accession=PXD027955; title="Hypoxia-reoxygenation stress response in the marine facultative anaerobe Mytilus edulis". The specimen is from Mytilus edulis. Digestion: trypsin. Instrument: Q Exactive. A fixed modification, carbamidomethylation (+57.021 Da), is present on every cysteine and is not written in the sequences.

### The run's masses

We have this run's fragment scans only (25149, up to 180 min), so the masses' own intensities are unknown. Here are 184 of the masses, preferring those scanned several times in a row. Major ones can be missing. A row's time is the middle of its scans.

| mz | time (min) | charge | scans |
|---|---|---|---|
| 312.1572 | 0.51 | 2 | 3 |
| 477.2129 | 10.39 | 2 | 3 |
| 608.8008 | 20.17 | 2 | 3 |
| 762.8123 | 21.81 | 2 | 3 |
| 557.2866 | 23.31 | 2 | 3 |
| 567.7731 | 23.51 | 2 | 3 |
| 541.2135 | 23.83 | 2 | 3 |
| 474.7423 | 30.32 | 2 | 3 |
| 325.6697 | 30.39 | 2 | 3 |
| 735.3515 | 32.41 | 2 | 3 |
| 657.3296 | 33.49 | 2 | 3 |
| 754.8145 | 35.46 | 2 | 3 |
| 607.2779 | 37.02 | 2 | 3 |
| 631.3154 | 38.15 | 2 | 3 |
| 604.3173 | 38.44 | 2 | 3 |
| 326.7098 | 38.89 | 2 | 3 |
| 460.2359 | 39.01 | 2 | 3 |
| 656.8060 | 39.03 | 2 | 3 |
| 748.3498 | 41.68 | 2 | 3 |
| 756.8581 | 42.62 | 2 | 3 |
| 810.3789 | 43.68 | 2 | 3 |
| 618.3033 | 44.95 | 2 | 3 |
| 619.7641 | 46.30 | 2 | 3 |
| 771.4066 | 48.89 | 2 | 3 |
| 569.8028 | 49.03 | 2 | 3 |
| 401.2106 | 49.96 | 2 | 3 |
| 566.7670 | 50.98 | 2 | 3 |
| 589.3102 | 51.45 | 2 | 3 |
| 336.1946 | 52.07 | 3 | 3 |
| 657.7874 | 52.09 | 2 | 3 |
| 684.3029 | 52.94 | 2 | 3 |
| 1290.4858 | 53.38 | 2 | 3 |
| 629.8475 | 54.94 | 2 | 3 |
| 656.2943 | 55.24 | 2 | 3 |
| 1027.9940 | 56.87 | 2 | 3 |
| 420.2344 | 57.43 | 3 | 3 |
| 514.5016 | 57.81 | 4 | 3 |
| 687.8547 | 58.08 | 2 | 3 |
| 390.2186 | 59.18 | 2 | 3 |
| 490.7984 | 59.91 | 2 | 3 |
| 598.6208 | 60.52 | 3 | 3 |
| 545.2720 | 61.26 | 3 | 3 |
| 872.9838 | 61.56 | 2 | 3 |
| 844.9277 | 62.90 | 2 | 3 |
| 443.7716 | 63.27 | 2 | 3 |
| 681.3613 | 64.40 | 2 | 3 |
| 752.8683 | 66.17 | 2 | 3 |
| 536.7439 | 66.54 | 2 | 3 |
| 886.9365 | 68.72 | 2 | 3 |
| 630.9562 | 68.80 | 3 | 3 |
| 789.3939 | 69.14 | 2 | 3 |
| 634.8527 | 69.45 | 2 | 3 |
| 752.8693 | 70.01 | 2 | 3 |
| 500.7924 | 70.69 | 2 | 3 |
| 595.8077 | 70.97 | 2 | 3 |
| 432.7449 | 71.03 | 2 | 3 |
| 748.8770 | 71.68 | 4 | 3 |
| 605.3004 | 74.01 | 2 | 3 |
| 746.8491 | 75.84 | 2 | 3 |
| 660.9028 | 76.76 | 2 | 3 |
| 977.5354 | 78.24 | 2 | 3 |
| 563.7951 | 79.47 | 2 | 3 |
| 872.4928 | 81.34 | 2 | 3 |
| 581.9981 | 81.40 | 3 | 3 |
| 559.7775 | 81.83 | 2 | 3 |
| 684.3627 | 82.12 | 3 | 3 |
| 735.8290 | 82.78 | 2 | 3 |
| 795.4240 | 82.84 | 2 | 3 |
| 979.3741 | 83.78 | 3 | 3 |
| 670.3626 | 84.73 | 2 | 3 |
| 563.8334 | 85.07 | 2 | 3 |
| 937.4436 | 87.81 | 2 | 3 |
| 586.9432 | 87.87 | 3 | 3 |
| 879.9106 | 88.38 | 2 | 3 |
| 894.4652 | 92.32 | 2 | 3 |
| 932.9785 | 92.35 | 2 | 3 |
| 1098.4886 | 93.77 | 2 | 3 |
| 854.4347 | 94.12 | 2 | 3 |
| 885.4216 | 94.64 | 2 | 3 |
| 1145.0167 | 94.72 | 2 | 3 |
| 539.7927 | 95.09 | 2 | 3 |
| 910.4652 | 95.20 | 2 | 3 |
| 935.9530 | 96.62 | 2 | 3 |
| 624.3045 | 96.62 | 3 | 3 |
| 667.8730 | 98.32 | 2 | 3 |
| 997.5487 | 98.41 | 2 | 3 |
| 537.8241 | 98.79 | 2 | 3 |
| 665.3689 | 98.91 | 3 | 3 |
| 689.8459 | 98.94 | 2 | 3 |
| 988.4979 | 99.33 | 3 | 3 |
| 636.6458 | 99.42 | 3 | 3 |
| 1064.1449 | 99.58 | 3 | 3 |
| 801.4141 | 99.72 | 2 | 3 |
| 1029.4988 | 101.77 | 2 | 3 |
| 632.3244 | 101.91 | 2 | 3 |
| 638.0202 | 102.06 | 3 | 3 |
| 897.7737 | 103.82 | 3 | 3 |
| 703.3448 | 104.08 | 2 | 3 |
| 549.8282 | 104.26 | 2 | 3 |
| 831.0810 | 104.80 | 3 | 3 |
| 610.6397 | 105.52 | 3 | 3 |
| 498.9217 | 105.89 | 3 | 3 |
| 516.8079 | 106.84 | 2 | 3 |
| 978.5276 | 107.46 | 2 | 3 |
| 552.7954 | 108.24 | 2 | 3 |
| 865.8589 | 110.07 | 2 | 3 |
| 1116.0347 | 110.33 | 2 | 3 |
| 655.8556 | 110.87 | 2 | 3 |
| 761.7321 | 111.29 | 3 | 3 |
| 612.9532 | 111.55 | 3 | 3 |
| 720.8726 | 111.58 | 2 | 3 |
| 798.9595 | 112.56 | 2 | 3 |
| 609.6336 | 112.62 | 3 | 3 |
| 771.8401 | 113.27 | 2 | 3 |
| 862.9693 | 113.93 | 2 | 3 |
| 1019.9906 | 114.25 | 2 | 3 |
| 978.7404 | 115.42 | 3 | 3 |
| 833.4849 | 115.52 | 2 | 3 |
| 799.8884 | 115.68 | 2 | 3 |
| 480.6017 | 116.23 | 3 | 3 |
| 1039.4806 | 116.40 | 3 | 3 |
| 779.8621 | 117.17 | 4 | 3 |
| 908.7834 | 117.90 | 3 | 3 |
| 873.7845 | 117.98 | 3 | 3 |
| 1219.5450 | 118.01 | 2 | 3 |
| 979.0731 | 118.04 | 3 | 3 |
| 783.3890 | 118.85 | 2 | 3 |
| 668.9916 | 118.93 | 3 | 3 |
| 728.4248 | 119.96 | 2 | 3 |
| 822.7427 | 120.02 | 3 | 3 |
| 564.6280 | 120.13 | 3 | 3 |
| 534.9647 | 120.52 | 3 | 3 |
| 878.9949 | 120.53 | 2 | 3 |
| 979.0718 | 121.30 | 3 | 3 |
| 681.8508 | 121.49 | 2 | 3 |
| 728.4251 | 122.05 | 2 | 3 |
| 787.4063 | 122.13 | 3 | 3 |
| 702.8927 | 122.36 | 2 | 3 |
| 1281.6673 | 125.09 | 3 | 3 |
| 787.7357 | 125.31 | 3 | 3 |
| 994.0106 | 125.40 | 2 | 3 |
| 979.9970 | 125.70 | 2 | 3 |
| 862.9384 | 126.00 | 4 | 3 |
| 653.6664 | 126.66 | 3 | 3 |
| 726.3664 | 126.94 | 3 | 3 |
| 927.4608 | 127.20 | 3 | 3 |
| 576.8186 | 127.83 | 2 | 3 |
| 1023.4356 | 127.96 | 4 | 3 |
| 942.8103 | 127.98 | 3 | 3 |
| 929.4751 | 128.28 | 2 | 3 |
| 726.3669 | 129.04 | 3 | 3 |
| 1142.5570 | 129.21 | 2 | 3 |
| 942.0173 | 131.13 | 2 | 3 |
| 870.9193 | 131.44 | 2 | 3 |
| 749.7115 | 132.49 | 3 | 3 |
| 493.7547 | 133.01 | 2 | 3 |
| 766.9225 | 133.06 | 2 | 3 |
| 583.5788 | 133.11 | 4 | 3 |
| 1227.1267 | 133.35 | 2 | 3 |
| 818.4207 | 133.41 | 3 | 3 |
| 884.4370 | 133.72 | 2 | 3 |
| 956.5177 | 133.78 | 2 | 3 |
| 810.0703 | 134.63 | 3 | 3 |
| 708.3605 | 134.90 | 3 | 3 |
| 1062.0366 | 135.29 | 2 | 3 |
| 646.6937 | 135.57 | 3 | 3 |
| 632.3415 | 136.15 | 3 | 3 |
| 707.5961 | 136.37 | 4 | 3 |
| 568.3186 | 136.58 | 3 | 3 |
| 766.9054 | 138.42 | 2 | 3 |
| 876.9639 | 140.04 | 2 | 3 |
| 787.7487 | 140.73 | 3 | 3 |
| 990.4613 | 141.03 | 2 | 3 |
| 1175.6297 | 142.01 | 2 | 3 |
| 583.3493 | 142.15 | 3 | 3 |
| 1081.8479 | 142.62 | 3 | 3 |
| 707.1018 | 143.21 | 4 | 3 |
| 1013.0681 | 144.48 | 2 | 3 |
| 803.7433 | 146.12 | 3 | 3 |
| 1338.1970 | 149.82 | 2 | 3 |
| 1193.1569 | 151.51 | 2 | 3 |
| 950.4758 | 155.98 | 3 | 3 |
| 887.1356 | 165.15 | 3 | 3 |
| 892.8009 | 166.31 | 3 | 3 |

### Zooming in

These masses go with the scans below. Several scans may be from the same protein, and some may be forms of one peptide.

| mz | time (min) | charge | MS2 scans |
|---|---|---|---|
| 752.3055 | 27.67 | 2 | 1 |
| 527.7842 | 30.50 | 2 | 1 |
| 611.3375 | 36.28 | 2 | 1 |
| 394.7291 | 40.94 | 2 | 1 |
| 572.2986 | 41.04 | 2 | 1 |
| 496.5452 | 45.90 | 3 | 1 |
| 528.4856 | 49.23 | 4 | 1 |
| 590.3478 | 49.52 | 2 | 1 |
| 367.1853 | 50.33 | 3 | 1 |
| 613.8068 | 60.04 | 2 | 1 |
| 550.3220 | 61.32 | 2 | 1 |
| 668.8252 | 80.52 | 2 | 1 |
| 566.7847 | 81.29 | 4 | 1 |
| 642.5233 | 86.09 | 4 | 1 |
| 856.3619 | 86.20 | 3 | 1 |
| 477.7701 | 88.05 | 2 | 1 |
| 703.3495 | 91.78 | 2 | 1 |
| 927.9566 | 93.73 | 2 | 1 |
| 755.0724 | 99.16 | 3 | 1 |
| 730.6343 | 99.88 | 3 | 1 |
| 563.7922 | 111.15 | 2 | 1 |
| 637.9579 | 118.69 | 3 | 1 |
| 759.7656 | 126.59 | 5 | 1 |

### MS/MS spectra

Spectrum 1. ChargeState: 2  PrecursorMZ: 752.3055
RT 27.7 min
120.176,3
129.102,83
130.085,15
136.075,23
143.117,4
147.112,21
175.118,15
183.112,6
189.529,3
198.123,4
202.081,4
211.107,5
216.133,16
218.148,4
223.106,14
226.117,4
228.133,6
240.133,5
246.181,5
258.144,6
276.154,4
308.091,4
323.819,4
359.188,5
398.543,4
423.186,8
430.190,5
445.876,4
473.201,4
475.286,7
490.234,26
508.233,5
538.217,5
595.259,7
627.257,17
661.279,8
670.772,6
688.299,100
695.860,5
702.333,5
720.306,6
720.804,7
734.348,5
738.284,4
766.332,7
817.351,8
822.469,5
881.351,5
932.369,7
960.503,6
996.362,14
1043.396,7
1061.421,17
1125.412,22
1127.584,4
Peak identities: y1-H2O = 129.102 | y1-NH3 = 130.085 | imm Y = 136.075 | y1 = 147.112 | a2 = 223.106 | y2-H2O = 258.144 | y2 = 276.154 | y3-CH4SO = 359.188 | y3 = 423.186 | b4-H2O = 490.234 | b4 = 508.233 | y4 = 538.217 | y10-CH4SO 2+ = 595.259 | y10 2+ = 627.257 | y11 2+ = 670.772 | prec-CH4SO 2+ = 720.306 | prec-CH4SO 2+ 13C = 720.804 | b6 = 738.284 | y6 = 766.332 | y7-CH4SO = 817.351 | y7 = 881.351 | y8-CH4SO = 932.369 | y8 = 996.362 | y9-CH4SO = 1061.421 | y9 = 1125.412
Ranked matches: {"YSKEDDLDDM[+15.9949]EK": "probable"}

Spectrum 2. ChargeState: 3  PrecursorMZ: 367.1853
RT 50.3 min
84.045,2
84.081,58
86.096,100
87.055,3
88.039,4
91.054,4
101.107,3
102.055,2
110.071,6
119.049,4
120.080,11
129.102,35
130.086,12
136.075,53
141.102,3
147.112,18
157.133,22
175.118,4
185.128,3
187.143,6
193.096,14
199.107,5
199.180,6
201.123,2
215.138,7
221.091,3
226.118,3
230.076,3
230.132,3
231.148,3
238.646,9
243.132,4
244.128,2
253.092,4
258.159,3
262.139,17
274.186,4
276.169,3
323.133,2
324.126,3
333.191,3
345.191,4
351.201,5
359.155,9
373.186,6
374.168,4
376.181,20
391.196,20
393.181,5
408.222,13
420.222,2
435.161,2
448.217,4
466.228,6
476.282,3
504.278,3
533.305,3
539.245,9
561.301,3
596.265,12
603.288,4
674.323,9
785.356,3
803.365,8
Peak identities: imm K-NH3 = 84.081 | imm L/I = 86.096 | imm N = 87.055 | imm D = 88.039 | a1 = 101.107 | imm F = 120.080 | y1-H2O = 129.102 | y1-NH3 = 130.086 | imm Y = 136.075 | y1 = 147.112 | int GY-CO = 193.096 | int GY = 221.091 | int ND = 230.076 | y2-H2O = 244.128 | b2-H2O = 258.159 | y2 = 262.139 | b2 = 276.169 | y3-NH3 = 359.155 | b3-H2O = 373.186 | b3-NH3 = 374.168 | y3 = 376.181 | b3 = 391.196 | int IGYN = 448.217 | a4 = 476.282 | b4 = 504.278 | a5 = 533.305 | y4 = 539.245 | b5 = 561.301 | y5 = 596.265
Ranked matches: {"KFDIGYNDK": "confident"}

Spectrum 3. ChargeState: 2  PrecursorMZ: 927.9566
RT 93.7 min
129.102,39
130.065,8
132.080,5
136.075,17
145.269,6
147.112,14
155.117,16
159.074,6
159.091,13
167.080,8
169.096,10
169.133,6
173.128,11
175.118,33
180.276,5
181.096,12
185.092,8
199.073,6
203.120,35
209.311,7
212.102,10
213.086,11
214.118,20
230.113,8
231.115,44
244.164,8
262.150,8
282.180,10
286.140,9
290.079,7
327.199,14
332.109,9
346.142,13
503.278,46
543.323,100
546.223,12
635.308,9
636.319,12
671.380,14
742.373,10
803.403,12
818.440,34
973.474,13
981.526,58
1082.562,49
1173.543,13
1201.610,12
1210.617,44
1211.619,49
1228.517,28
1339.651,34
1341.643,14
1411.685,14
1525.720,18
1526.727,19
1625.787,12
Peak identities: imm Y = 136.075 | int PA = 169.096 | y1 = 175.118 | a2 = 203.120 | int QT-H2O = 212.102 | int QT = 230.113 | b2 = 231.115 | y2 = 262.150 | int PAI = 282.180 | int VDA = 286.140 | int MVD = 346.142 | y5 = 543.323 | y6 = 671.380 | y7 = 818.440 | y9 = 1082.562 | y10 = 1210.617 | y10 13C = 1211.619 | y11 = 1339.651 | y13 = 1525.720 | y13 13C = 1526.727
Ranked matches: {"VMVDAEQTYFQPAISR": "confident"}

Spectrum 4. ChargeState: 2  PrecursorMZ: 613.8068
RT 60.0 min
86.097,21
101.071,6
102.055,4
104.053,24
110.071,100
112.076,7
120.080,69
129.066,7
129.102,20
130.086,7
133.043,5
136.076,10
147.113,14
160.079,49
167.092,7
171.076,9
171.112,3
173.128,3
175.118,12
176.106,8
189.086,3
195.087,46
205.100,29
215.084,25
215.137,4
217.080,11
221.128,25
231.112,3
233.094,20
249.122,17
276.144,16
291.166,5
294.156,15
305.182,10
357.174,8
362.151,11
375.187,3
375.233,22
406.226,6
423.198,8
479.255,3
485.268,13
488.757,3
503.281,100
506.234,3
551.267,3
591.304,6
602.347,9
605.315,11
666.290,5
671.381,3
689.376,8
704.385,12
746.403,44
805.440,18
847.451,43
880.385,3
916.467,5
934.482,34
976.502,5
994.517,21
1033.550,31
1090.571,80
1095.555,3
Peak identities: imm M = 104.053 | imm F = 120.080 | y1-H2O = 129.102 | y1-NH3 = 130.086 | y1 = 147.113 | a2 = 205.100 | b2-H2O = 215.084 | int TF-CO = 221.128 | int TF-H2O = 231.112 | b2 = 233.094 | int TF = 249.122 | y3 = 305.182 | int PTGT = 357.174 | b3-H2O = 362.151 | y4 = 406.226 | y5-H2O = 485.268 | y10-H2O 2+ = 488.757 | y5 = 503.281 | y6 = 602.347 | y7-H2O = 671.381 | y7 = 689.376 | y8 = 746.403 | y9 = 847.451 | y10-H2O = 976.502 | y10 = 994.517 | y11 = 1095.555
Ranked matches: {"MTFTGSVPTGTK": "confident"}

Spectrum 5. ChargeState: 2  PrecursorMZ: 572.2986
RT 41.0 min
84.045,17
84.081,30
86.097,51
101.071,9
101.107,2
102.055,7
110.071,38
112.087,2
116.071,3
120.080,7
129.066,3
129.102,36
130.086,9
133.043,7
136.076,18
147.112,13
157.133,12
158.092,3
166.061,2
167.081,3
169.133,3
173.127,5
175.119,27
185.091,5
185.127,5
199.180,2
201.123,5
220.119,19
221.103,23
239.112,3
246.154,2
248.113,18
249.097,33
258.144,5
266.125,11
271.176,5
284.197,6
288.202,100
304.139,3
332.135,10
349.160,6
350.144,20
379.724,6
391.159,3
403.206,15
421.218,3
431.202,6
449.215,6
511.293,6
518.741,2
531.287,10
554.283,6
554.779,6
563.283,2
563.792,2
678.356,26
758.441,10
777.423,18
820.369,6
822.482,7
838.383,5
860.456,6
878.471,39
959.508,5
Peak identities: imm Q-NH3 = 84.045 | imm L/I = 86.097 | a1 = 101.071 | imm H = 110.071 | imm R-NH3 = 112.087 | imm F = 120.080 | int AG = 129.066 | y1-NH3 = 158.092 | int TV-CO = 173.127 | y1 = 175.119 | int TV = 201.123 | int HT-H2O = 221.103 | int HT = 239.112 | b2-H2O = 248.113 | b2-NH3 = 249.097 | b2 = 266.125 | y2-NH3 = 271.176 | y2 = 288.202 | b3-H2O = 349.160 | b3-NH3 = 350.144 | int FAGD = 391.159 | b4-NH3 = 449.215 | y5 = 531.287 | y6 = 678.356 | y7 = 777.423 | b8-H2O = 838.383 | y8-H2O = 860.456 | y8 = 878.471
Ranked matches: {"QHTVFAGDIR": "confident"}

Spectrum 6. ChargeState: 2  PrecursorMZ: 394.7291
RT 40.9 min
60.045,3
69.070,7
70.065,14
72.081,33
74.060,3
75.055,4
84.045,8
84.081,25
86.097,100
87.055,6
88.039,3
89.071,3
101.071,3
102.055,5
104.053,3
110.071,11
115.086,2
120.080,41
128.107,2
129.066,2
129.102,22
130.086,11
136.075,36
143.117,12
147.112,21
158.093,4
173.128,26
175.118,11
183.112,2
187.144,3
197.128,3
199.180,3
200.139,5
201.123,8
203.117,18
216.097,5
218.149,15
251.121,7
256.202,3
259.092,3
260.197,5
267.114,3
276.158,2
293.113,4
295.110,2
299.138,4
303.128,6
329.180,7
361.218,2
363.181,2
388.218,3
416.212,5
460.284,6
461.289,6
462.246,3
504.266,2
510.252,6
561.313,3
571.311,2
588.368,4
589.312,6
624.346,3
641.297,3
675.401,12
Peak identities: imm E-H2O = 84.045 | imm K-NH3 = 84.081 | imm L/I = 86.097 | imm E = 102.055 | y1-H2O = 129.102 | y1-NH3 = 130.086 | y1 = 147.112 | b2-NH3 = 183.112 | b2 = 200.139 | y2-NH3 = 201.123 | y2 = 218.149 | b3 = 329.180 | b5 = 571.311 | y5 = 589.312
Ranked matches: {"KAEEIAK": "likely"}

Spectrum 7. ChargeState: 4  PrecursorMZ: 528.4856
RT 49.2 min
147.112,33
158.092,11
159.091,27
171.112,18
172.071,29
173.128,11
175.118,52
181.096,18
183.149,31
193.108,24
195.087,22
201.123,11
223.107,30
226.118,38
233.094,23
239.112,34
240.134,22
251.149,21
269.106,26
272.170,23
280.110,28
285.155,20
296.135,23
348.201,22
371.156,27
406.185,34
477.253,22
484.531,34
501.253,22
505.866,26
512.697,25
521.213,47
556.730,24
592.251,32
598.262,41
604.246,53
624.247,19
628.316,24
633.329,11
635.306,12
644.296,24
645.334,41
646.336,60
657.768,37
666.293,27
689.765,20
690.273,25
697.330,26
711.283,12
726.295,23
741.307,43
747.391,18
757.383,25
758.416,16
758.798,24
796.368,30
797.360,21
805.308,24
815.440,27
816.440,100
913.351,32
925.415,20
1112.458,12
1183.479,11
Peak identities: y1-NH3 = 158.092 | b2 = 172.071 | y1 = 175.118 | y6 3+ = 269.106 | b3 = 285.155 | int PLH = 348.201 | y3 = 406.185 | y13 3+ = 505.866 | y4 = 521.213 | y11-CH4SO 2+ = 592.251 | y5-CH4SO = 604.246 | y11 2+ = 624.247 | y12-CH4SO 2+ = 657.768 | y18 3+ = 666.293 | y12 2+ = 689.765 | y12 2+ 13C = 690.273 | y6-CH4SO = 741.307 | y6 = 805.308 | y8-CH4SO = 913.351 | y11-CH4SO = 1183.479
Ranked matches: {"NGLTPLHMAAQGDHM[+15.9949]DCAR": "confident"}

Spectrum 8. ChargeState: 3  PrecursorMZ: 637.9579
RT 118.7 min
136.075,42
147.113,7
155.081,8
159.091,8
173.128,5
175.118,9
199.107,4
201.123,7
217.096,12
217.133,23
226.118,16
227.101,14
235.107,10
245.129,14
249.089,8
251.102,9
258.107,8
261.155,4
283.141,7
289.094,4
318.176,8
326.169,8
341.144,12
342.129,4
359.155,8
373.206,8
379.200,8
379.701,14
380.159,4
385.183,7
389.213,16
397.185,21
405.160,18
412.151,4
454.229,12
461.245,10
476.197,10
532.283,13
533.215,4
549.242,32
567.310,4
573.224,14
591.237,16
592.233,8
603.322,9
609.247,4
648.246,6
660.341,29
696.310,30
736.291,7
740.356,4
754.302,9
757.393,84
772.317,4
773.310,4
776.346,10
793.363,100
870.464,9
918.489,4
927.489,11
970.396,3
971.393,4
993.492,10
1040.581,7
Peak identities: imm Y = 136.075 | y1 = 147.113 | int SL-CO = 173.128 | int SL = 201.123 | int FS-H2O = 217.096 | int PF-CO = 217.133 | int FS = 235.107 | int PF = 245.129 | int YS = 251.102 | b2 = 258.107 | y2 = 261.155 | int CAG = 289.094 | y3 = 318.176 | b3-H2O = 341.144 | b3-NH3 = 342.129 | b3 = 359.155 | y4 = 389.213 | y7 2+ = 397.185 | int PFC = 405.160 | int PFCA = 476.197 | int PFCAG = 533.215 | y5 = 549.242 | b5-H2O = 591.237 | b5 = 609.247 | y6 = 696.310 | b6-H2O = 754.302 | b6 = 772.317 | y7 = 793.363
Ranked matches: {"QETYSYFSLPFCAGNK": "confident"}
Probably co-isolated: VGFPEVQIGILPGAAGTQR/3 at m/z 637.35, with y1 = 175.118 | y4 = 461.245 | y5 = 532.283 | y6 = 603.322 | y7 = 660.341 | y8 = 757.393 | b8 = 870.464 | b9 = 927.489 | y11 = 1040.581

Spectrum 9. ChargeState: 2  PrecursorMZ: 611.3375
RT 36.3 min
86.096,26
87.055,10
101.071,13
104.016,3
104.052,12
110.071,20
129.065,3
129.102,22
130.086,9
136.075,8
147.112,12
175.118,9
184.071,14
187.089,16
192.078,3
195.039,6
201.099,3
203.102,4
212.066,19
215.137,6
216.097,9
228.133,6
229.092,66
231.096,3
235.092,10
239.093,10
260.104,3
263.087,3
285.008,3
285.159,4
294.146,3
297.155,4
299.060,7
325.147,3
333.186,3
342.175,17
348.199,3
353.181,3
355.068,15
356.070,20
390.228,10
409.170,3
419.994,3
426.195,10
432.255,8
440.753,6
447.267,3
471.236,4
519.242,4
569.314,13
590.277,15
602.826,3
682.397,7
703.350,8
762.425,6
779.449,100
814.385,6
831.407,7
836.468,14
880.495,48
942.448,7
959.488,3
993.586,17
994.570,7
Peak identities: imm L/I = 86.096 | a1 = 87.055 | imm H = 110.071 | y1 = 175.118 | a2 = 201.099 | b2-NH3 = 212.066 | int IT = 215.137 | int NI = 228.133 | b2 = 229.092 | y5 2+ = 285.159 | b3-NH3 = 325.147 | y3 = 333.186 | b3 = 342.175 | int PLH = 348.199 | y7 2+ = 390.228 | b4-NH3 = 426.195 | y4 = 432.255 | y8 2+ = 440.753 | int PLHV = 447.267 | y5 = 569.314 | prec-NH3 2+ = 602.826 | y6 = 682.397 | y7-NH3 = 762.425 | y7 = 779.449 | y8 = 880.495 | y9 = 993.586
Ranked matches: {"NNITPLHVASR": "confident"}

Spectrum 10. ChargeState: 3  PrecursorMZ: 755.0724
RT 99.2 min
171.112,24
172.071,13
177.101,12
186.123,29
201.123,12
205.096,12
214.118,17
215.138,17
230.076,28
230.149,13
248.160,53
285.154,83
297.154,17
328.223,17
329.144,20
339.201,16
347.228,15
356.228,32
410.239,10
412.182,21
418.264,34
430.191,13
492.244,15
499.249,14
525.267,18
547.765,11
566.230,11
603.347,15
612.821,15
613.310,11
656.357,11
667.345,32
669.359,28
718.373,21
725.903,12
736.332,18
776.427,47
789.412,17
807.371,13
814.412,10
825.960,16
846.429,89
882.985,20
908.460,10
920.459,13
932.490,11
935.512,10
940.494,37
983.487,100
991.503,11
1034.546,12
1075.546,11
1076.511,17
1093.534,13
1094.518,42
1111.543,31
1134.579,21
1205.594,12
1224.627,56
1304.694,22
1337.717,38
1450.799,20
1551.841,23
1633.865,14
Peak identities: b2 = 171.112 | int GN = 172.071 | int NV-CO = 186.123 | y4-NH3 2+ = 201.123 | int NV = 214.118 | int TL = 215.138 | int DN = 230.076 | y2-H2O = 230.149 | y2 = 248.160 | b3 = 285.154 | int TLL = 328.223 | int NVD = 329.144 | y3 = 347.228 | y4 = 418.264 | int DNVT = 430.191 | y10 2+ = 492.244 | b5 = 499.249 | y11-NH3 2+ = 547.765 | y12 2+ = 612.821 | y13 2+ = 669.359 | y7 = 718.373 | y14 2+ = 725.903 | y15 2+ = 776.427 | y8 = 789.412 | y16 2+ = 825.960 | y9 = 846.429 | y17 2+ = 882.985 | y18 2+ = 940.494 | y10 = 983.487 | y11-H2O = 1093.534 | y11-NH3 = 1094.518 | y11 = 1111.543 | y12 = 1224.627 | y13 = 1337.717 | y14 = 1450.799 | y15 = 1551.841
Ranked matches: {"LGNVDNVTLLLQHGANADAVTK": "confident"}

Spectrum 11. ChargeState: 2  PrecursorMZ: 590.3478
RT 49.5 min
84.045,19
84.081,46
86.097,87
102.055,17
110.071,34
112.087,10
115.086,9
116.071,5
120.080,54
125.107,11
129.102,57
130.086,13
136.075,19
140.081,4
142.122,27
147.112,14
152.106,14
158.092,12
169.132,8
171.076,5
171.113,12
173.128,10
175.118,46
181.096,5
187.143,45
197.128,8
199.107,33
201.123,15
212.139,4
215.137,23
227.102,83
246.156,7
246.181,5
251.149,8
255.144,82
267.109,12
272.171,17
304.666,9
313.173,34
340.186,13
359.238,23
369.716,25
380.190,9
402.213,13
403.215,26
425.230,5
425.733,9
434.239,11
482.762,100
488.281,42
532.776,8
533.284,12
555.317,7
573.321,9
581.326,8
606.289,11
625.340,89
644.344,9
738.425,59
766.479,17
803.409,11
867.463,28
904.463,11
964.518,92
Peak identities: nothing assigned
Ranked matches: no peptide assigned

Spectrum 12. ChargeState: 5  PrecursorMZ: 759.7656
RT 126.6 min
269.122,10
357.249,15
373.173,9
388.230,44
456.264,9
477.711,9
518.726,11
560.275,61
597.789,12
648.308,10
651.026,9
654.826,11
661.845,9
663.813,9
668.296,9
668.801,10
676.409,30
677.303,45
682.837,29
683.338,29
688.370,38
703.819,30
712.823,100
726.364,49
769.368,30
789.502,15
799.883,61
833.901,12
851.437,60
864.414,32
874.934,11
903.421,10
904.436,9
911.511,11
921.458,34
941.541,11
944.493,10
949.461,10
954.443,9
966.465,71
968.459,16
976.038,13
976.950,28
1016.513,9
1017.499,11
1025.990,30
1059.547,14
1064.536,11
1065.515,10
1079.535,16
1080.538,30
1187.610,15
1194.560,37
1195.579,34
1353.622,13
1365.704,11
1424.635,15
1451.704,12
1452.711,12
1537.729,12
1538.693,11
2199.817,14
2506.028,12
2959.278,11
Peak identities: int SGLD = 373.173 | y3 = 388.230 | b9-H2O 2+ = 518.726 | y5 = 560.275 | y10 2+ = 597.789 | b12-H2O 2+ = 668.296 | b12-H2O 2+ 13C = 668.801 | b12 2+ = 677.303 | y12 2+ = 682.837 | y12 2+ 13C = 683.338 | y6 = 688.370 | b13-H2O 2+ = 703.819 | b13 2+ = 712.823 | y13 2+ = 726.364 | b14 2+ = 769.368 | y14 2+ = 799.883 | y7 = 851.437 | y15 2+ = 864.414 | b17-H2O 2+ = 903.421 | y8 = 966.465 | b18 2+ = 976.950 | y9 = 1079.535 | y9 13C = 1080.538 | y10 = 1194.560 | b12 = 1353.622 | b13 = 1424.635 | y13 = 1451.704 | y13 13C = 1452.711 | b14 = 1537.729
Ranked matches: {"ESIGHYHETLGEALQGTELEFSGLDIDYKGDVNR picked at isotope +2": "probable"}

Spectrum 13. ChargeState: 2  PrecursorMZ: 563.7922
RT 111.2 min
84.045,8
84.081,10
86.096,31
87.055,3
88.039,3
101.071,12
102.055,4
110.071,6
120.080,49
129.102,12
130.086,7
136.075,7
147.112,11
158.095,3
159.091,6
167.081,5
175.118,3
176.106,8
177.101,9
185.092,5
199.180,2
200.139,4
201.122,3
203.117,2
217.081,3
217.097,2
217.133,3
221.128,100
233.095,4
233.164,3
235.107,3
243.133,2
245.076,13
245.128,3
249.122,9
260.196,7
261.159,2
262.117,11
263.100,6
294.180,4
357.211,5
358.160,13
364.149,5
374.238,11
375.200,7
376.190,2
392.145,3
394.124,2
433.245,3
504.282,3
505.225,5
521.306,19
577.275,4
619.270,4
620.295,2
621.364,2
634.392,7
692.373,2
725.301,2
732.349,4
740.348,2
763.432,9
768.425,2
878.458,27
Peak identities: imm E-H2O = 84.045 | imm K-NH3 = 84.081 | imm L/I = 86.096 | imm N = 87.055 | imm D = 88.039 | imm E = 102.055 | imm F = 120.080 | y1-H2O = 129.102 | y1-NH3 = 130.086 | y1 = 147.112 | int DE-CO = 217.081 | a2 = 221.128 | int FD-CO = 235.107 | int EI = 243.133 | int DE = 245.076 | b2 = 249.122 | y2 = 260.196 | y4 2+ = 261.159 | int FN = 262.117 | int FD = 263.100 | y3-NH3 = 357.211 | int DEI = 358.160 | b3 = 364.149 | y3 = 374.238 | int IFN = 375.200 | int FDE = 392.145 | y4-NH3 = 504.282 | int FDEI = 505.225 | y4 = 521.306 | y5 = 634.392 | y6 = 763.432 | y7 = 878.458
Ranked matches: {"TFDEIFNIK": "confident"}

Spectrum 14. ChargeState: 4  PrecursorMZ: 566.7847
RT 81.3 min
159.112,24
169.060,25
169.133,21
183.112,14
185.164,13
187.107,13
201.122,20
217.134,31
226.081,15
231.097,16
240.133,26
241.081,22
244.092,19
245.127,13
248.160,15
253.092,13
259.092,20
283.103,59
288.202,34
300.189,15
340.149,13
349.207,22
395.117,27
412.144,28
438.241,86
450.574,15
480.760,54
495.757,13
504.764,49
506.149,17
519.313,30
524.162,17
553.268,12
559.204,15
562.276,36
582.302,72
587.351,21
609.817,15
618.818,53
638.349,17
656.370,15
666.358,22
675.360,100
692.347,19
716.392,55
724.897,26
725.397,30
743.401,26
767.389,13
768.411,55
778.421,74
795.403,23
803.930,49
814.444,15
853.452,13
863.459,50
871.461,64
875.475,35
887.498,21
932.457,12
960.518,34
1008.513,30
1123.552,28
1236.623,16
Peak identities: int SV-CO = 159.112 | b2-H2O = 169.060 | int SV = 187.107 | int NE-H2O = 226.081 | int EE-CO = 231.097 | int EE-H2O = 241.081 | int NE = 244.092 | y2 = 248.160 | int DH = 253.092 | int EE = 259.092 | b3-H2O = 283.103 | int SVL = 300.189 | y3 = 349.207 | b4-H2O = 412.144 | y13 3+ = 450.574 | y10-H2O 2+ = 495.757 | y10 2+ = 504.764 | y5 = 519.313 | y11-H2O 2+ = 553.268 | b5 = 559.204 | y11 2+ = 562.276 | y12-H2O 2+ = 609.817 | y12 2+ = 618.818 | y6 = 656.370 | y13-H2O 2+ = 666.358 | y13 2+ = 675.360 | y14 2+ = 724.897 | y7-H2O = 725.397 | y7 = 743.401 | y15 2+ = 768.411 | y16 2+ = 803.930 | y8 = 814.444 | y9 = 871.461 | y10 = 1008.513 | y11 = 1123.552 | y12 = 1236.623
Ranked matches: {"EGNEEVASVLLDHGASHGLTTK": "confident"}

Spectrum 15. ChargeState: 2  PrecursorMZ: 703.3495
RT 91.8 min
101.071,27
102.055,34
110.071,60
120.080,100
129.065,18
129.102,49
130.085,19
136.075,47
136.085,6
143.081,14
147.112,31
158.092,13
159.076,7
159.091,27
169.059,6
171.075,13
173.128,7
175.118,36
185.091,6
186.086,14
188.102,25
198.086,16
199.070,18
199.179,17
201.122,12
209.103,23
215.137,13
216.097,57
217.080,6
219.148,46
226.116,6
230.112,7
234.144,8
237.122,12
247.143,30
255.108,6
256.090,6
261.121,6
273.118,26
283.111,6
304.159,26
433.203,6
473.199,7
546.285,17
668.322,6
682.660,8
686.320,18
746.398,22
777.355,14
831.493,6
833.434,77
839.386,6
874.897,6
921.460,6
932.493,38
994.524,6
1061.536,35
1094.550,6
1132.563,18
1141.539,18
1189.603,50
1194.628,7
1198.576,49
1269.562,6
Peak identities: nothing assigned
Ranked matches: no confident match

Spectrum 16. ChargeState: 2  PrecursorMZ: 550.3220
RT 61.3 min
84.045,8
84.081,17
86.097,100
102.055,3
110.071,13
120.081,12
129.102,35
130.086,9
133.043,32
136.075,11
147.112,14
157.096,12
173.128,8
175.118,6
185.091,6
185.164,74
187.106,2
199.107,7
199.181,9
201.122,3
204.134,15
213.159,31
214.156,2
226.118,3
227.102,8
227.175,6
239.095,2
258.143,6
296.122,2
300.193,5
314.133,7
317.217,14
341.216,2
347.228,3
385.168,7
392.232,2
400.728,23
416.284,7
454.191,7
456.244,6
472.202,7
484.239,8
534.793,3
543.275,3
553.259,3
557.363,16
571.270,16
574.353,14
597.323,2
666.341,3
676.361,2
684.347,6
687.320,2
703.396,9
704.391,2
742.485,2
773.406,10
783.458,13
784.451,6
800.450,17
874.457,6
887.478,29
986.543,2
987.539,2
Peak identities: imm E-H2O = 84.045 | imm K-NH3 = 84.081 | imm L/I = 86.097 | imm E = 102.055 | y1-H2O = 129.102 | y1-NH3 = 130.086 | y1 = 147.112 | int SP-CO = 157.096 | int SP = 185.091 | a2 = 185.164 | y2-NH3 = 187.106 | int PE-CO = 199.107 | y2 = 204.134 | b2 = 213.159 | int PE = 227.102 | int SAV = 258.143 | int SPE-H2O = 296.122 | b3 = 300.193 | int SPE = 314.133 | y3 = 317.217 | int AVIG = 341.216 | int PESA = 385.168 | y8 2+ = 400.728 | y4 = 416.284 | int PESAV = 484.239 | y6 = 574.353 | int PESAVI = 597.323 | b7-H2O = 666.341 | b7 = 684.347 | y7 = 703.396 | y8 = 800.450 | y9 = 887.478 | y10 = 986.543 | y10 13C = 987.539
Ranked matches: {"IVSPESAVIGK": "confident"}

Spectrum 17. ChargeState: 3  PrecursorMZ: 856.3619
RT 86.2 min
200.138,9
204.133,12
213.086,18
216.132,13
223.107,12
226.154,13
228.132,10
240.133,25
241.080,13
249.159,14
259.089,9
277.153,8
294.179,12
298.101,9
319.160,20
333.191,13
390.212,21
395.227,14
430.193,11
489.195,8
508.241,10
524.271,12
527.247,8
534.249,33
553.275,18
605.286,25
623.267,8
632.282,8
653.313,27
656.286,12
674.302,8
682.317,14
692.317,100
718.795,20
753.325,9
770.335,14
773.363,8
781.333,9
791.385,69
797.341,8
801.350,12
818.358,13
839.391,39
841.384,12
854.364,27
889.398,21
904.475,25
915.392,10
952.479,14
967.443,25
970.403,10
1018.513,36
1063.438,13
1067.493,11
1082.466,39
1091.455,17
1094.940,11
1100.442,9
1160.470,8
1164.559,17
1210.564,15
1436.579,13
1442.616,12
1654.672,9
Peak identities: a2 = 223.107 | y2 = 333.191 | y3 = 390.212 | b4 = 508.241 | y4 = 553.275 | b5 = 623.267 | y5 = 682.317 | y6 = 797.341 | y13 2+ = 801.350 | y7 = 854.364 | y15 2+ = 915.392 | y8 = 967.443 | y9 = 1082.466 | y18 2+ = 1094.940 | y10 = 1210.564
Ranked matches: {"YSKEDDLDDM[+15.9949]EKDLGDEYGWK": "confident"}

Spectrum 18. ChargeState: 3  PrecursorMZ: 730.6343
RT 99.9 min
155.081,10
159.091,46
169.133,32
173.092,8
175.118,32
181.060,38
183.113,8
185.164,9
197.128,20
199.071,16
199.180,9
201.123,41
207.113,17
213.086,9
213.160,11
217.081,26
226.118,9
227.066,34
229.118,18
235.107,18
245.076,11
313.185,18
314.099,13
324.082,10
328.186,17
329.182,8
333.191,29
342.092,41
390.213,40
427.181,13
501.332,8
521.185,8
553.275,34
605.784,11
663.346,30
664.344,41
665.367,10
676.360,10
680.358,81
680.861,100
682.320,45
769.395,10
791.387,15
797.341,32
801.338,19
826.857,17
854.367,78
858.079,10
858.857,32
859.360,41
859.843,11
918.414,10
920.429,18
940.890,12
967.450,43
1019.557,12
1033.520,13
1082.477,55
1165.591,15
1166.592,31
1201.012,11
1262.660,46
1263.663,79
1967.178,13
Peak identities: imm W = 159.091 | a2 = 217.081 | b2-H2O = 227.066 | b2 = 245.076 | y2 = 333.191 | b3-H2O = 342.092 | y3 = 390.213 | y4 = 553.275 | y10 2+ = 605.784 | y5 = 682.320 | y6 = 797.341 | y13 2+ = 801.338 | y14-CH4SO 2+ = 826.857 | y7 = 854.367 | y14 2+ = 858.857 | y14 2+ 13C = 859.360 | y8 = 967.450 | y9 = 1082.477
Ranked matches: {"EDDLDDM[+15.9949]EKDLGDEYGWK picked at isotope +1": "confident"}

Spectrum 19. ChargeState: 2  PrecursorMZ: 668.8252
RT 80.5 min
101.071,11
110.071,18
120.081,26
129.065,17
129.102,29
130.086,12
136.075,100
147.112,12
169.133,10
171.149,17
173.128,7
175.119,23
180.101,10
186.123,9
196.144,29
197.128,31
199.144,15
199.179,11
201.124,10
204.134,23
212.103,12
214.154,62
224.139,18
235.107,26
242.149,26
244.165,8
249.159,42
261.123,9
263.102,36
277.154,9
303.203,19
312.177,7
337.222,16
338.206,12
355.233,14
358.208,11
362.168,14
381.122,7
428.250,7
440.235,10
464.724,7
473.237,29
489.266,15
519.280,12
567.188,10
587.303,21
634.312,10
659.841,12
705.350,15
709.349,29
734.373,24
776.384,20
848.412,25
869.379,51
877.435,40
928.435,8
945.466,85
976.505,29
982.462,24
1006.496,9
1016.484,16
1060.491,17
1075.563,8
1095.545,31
Peak identities: imm Q = 101.071 | imm H = 110.071 | imm F = 120.081 | imm Y = 136.075 | y1 = 175.119 | a2 = 249.159 | b2 = 277.154 | y2 = 312.177 | y3 = 440.235 | y7-NH3 2+ = 464.724 | y7 2+ = 473.237 | y4 = 587.303 | y5 = 734.373 | y6 = 848.412 | y7-NH3 = 928.435 | y7 = 945.466 | y8 = 1060.491
Ranked matches: {"YLDPNFFQHR": "confident"}
Probably co-isolated: QILICGYGEVGK/2 at m/z 668.85, with y1 = 147.112 | y2 = 204.134 | b2 = 242.149 | y3 = 303.203 | b3 = 355.233 | y5 = 489.266 | y7 = 709.349 | y8 = 869.379 | y9 = 982.462 | y10 = 1095.545

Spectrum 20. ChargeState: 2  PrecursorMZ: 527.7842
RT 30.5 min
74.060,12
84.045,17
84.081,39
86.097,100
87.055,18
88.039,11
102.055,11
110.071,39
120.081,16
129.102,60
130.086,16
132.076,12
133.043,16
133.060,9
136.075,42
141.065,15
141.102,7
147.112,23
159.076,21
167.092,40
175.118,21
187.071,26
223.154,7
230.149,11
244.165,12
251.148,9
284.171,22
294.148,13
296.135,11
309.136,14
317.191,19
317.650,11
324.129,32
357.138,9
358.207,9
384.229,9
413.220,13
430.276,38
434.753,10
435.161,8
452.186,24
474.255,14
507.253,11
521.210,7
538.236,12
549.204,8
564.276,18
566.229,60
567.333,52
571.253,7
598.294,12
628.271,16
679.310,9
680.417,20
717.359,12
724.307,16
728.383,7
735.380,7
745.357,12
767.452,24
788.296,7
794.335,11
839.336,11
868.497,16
Peak identities: imm T = 74.060 | imm E-H2O = 84.045 | imm L/I = 86.097 | imm E = 102.055 | imm H = 110.071 | a2 = 159.076 | y1 = 175.118 | b2 = 187.071 | y5 2+ = 284.171 | y3 = 317.191 | b4-H2O = 357.138 | y7 2+ = 384.229 | y4 = 430.276 | y8 2+ = 434.753 | y5 = 567.333 | y6 = 680.417 | y7 = 767.452 | y8 = 868.497
Ranked matches: {"GETSLHLAAR": "confident"}

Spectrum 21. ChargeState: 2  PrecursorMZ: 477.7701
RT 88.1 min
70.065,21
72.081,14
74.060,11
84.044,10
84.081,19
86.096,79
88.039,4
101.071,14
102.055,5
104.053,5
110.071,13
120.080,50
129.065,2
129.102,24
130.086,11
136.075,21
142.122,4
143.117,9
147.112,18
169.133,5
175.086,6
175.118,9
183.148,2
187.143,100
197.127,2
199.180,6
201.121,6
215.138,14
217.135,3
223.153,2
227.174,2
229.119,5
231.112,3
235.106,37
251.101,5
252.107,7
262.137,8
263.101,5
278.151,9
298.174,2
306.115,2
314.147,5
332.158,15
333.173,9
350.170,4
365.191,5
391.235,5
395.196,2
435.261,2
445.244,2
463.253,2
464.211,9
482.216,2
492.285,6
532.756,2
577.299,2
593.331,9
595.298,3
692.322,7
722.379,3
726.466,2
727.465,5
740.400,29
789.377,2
Peak identities: a1 = 74.060 | imm K-NH3 = 84.081 | imm L/I = 86.096 | imm M = 104.053 | imm F = 120.080 | y1-H2O = 129.102 | y1-NH3 = 130.086 | y1 = 147.112 | a2 = 187.143 | b2-H2O = 197.127 | b2 = 215.138 | y2 = 278.151 | int FTT-H2O = 332.158 | int FTT = 350.170 | y3 = 391.235 | a4 = 435.261 | b4-H2O = 445.244 | b4 = 463.253 | y4 = 492.285 | y5 = 593.331 | y6-H2O = 722.379 | y6 = 740.400
Ranked matches: {"TLFTTLMK": "confident"}

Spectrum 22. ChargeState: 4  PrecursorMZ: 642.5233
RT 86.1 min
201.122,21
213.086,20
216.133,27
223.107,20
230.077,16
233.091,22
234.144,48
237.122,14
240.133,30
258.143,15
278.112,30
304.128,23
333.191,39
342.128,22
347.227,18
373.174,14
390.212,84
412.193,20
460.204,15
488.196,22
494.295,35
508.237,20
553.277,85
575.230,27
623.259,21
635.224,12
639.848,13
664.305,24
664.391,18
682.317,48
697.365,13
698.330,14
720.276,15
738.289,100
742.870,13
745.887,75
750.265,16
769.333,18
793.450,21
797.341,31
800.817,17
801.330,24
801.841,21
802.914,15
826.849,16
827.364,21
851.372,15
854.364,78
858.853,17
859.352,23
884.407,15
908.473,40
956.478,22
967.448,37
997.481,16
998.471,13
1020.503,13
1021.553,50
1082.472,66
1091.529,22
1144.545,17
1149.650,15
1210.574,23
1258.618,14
Same neutral mass as scan 17, in a different charge state and at about the same time. Recurring here: scan 17's y3, y4, y5, y6, y7, y8, y9 and y10.
Peak identities: int SK = 216.133 | a2 = 223.107 | b2-H2O = 233.091 | int KE-H2O = 240.133 | int KE = 258.143 | y2 = 333.191 | y3 = 390.212 | int SKED = 460.204 | int KEDD = 488.196 | b4 = 508.237 | y4 = 553.277 | b5 = 623.259 | y5-H2O = 664.305 | y5 = 682.317 | b6-H2O = 720.276 | b6 = 738.289 | y6 = 797.341 | b13 2+ = 800.817 | y14-CH4SO 2+ = 826.849 | b7 = 851.372 | y7 = 854.364 | y14 2+ = 858.853 | y14 2+ 13C = 859.352 | y8 = 967.448 | y9 = 1082.472 | y10 = 1210.574
Ranked matches: {"YSKEDDLDDM[+15.9949]EKDLGDEYGWK": "confident"}

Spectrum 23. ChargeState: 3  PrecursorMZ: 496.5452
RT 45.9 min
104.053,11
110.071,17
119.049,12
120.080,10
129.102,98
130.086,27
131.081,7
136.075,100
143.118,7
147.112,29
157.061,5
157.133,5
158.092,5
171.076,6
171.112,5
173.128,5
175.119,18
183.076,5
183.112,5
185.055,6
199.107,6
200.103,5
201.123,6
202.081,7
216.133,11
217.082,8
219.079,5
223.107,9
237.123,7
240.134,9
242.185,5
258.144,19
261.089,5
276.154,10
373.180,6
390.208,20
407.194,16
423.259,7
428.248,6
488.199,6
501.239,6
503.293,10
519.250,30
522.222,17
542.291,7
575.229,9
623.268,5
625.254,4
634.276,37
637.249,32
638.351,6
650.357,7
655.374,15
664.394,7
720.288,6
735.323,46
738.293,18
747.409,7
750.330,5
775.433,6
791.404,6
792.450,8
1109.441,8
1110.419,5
Against scan 1, this peptide measures about 15.98 Da lighter. The peaks in common include scan 1's b6, y1 and y2. Moved by the same mass: scan 1's y3 to 407.194, y4 to 522.222, y9 to 1109.441.
Peak identities: imm M = 104.053 | y1-H2O = 129.102 | y1-NH3 = 130.086 | imm Y = 136.075 | y1 = 147.112 | a2 = 223.107 | y2-H2O = 258.144 | y2 = 276.154 | y3 = 407.194 | int KEDD = 488.199 | y4 = 522.222 | b5 = 623.268 | y5 = 637.249 | b6-H2O = 720.288 | b6 = 738.293 | y6 = 750.330 | y9 = 1109.441
Ranked matches: {"YSKEDDLDDMEK": "confident"}

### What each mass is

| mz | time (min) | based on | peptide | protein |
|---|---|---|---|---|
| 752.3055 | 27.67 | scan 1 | YSKEDDLDDM[+15.9949]EK | Transmembrane 9 superfamily member (A0A8S3TRA1) |
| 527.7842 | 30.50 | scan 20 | GETSLHLAAR | ANK (A0A8S3VL63) |
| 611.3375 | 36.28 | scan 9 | NNITPLHVASR | ANK (A0A8S3VL63) |
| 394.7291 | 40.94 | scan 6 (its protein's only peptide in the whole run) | KAEEIAK (uncertain) | RNF213 (A0A8S3PUK2), if the peptide is right (rests on one peptide) |
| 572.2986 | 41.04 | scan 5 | QHTVFAGDIR | VWA7 N-terminal domain-containing protein (A0A8S3UQD6) |
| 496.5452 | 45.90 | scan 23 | YSKEDDLDDMEK | Transmembrane 9 superfamily member (A0A8S3TRA1) |
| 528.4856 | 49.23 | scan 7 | NGLTPLHMAAQGDHM[+15.9949]DCAR | ANK (A0A8S3VL63) |
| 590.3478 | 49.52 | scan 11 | not assigned | - |
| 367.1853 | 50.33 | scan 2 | KFDIGYNDK | Transmembrane 9 superfamily member (A0A8S3TRA1) |
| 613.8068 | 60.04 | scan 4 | MTFTGSVPTGTK | ALDH9A1 (A0A8S3TVT1) |
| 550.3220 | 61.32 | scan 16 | IVSPESAVIGK | VWA7 N-terminal domain-containing protein (A0A8S3UQD6) |
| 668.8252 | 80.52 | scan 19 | YLDPNFFQHR | Transmembrane 9 superfamily member (A0A8S3TRA1) |
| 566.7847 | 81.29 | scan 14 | EGNEEVASVLLDHGASHGLTTK | ANK (A0A8S3VL63) |
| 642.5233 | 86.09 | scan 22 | YSKEDDLDDM[+15.9949]EKDLGDEYGWK | Transmembrane 9 superfamily member (A0A8S3TRA1) |
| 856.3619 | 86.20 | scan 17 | YSKEDDLDDM[+15.9949]EKDLGDEYGWK | Transmembrane 9 superfamily member (A0A8S3TRA1) |
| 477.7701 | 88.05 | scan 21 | TLFTTLMK | Proline dehydrogenase (A0A8S3TM52) |
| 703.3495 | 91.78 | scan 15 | not assigned | - |
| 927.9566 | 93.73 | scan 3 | VMVDAEQTYFQPAISR | Proline dehydrogenase (A0A8S3TM52) |
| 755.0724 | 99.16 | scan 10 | LGNVDNVTLLLQHGANADAVTK | ANK (A0A8S3VL63) |
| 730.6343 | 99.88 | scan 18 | EDDLDDM[+15.9949]EKDLGDEYGWK picked at isotope +1 | Transmembrane 9 superfamily member (A0A8S3TRA1) |
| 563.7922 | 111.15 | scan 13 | TFDEIFNIK | VWA7 N-terminal domain-containing protein (A0A8S3UQD6) |
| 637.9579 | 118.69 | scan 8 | QETYSYFSLPFCAGNK | Transmembrane 9 superfamily member (A0A8S3TRA1) |
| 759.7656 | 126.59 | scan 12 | ESIGHYHETLGEALQGTELEFSGLDIDYKGDVNR picked at isotope +2 | Transmembrane 9 superfamily member (A0A8S3TRA1) |

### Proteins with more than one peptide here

- Scans 1, 2, 8, 12, 17, 18, 19, 22 and 23: 7 peptides of Transmembrane 9 superfamily member (MEDL_48624, A0A8S3TRA1). These scans cover residues 48-97, 153-161, 204-213 and 248-268 of its 582 residues.
- Scans 3 and 21: 2 peptides of Proline dehydrogenase (MEDL_43624, A0A8S3TM52). These scans cover residues 110-117 and 381-396 of its 612 residues.
- Scans 5, 13 and 16: 3 peptides of VWA7 N-terminal domain-containing protein (MEDL_55518, A0A8S3UQD6). These scans cover residues 107-115, 387-397 and 433-442 of its 672 residues.
- Scans 7, 9, 10, 14 and 20: 5 peptides of ANK (MEDL_67026, A0A8S3VL63). These scans cover residues 261-271, 327-345, 460-469, 503-524 and 536-557 of its 1274 residues.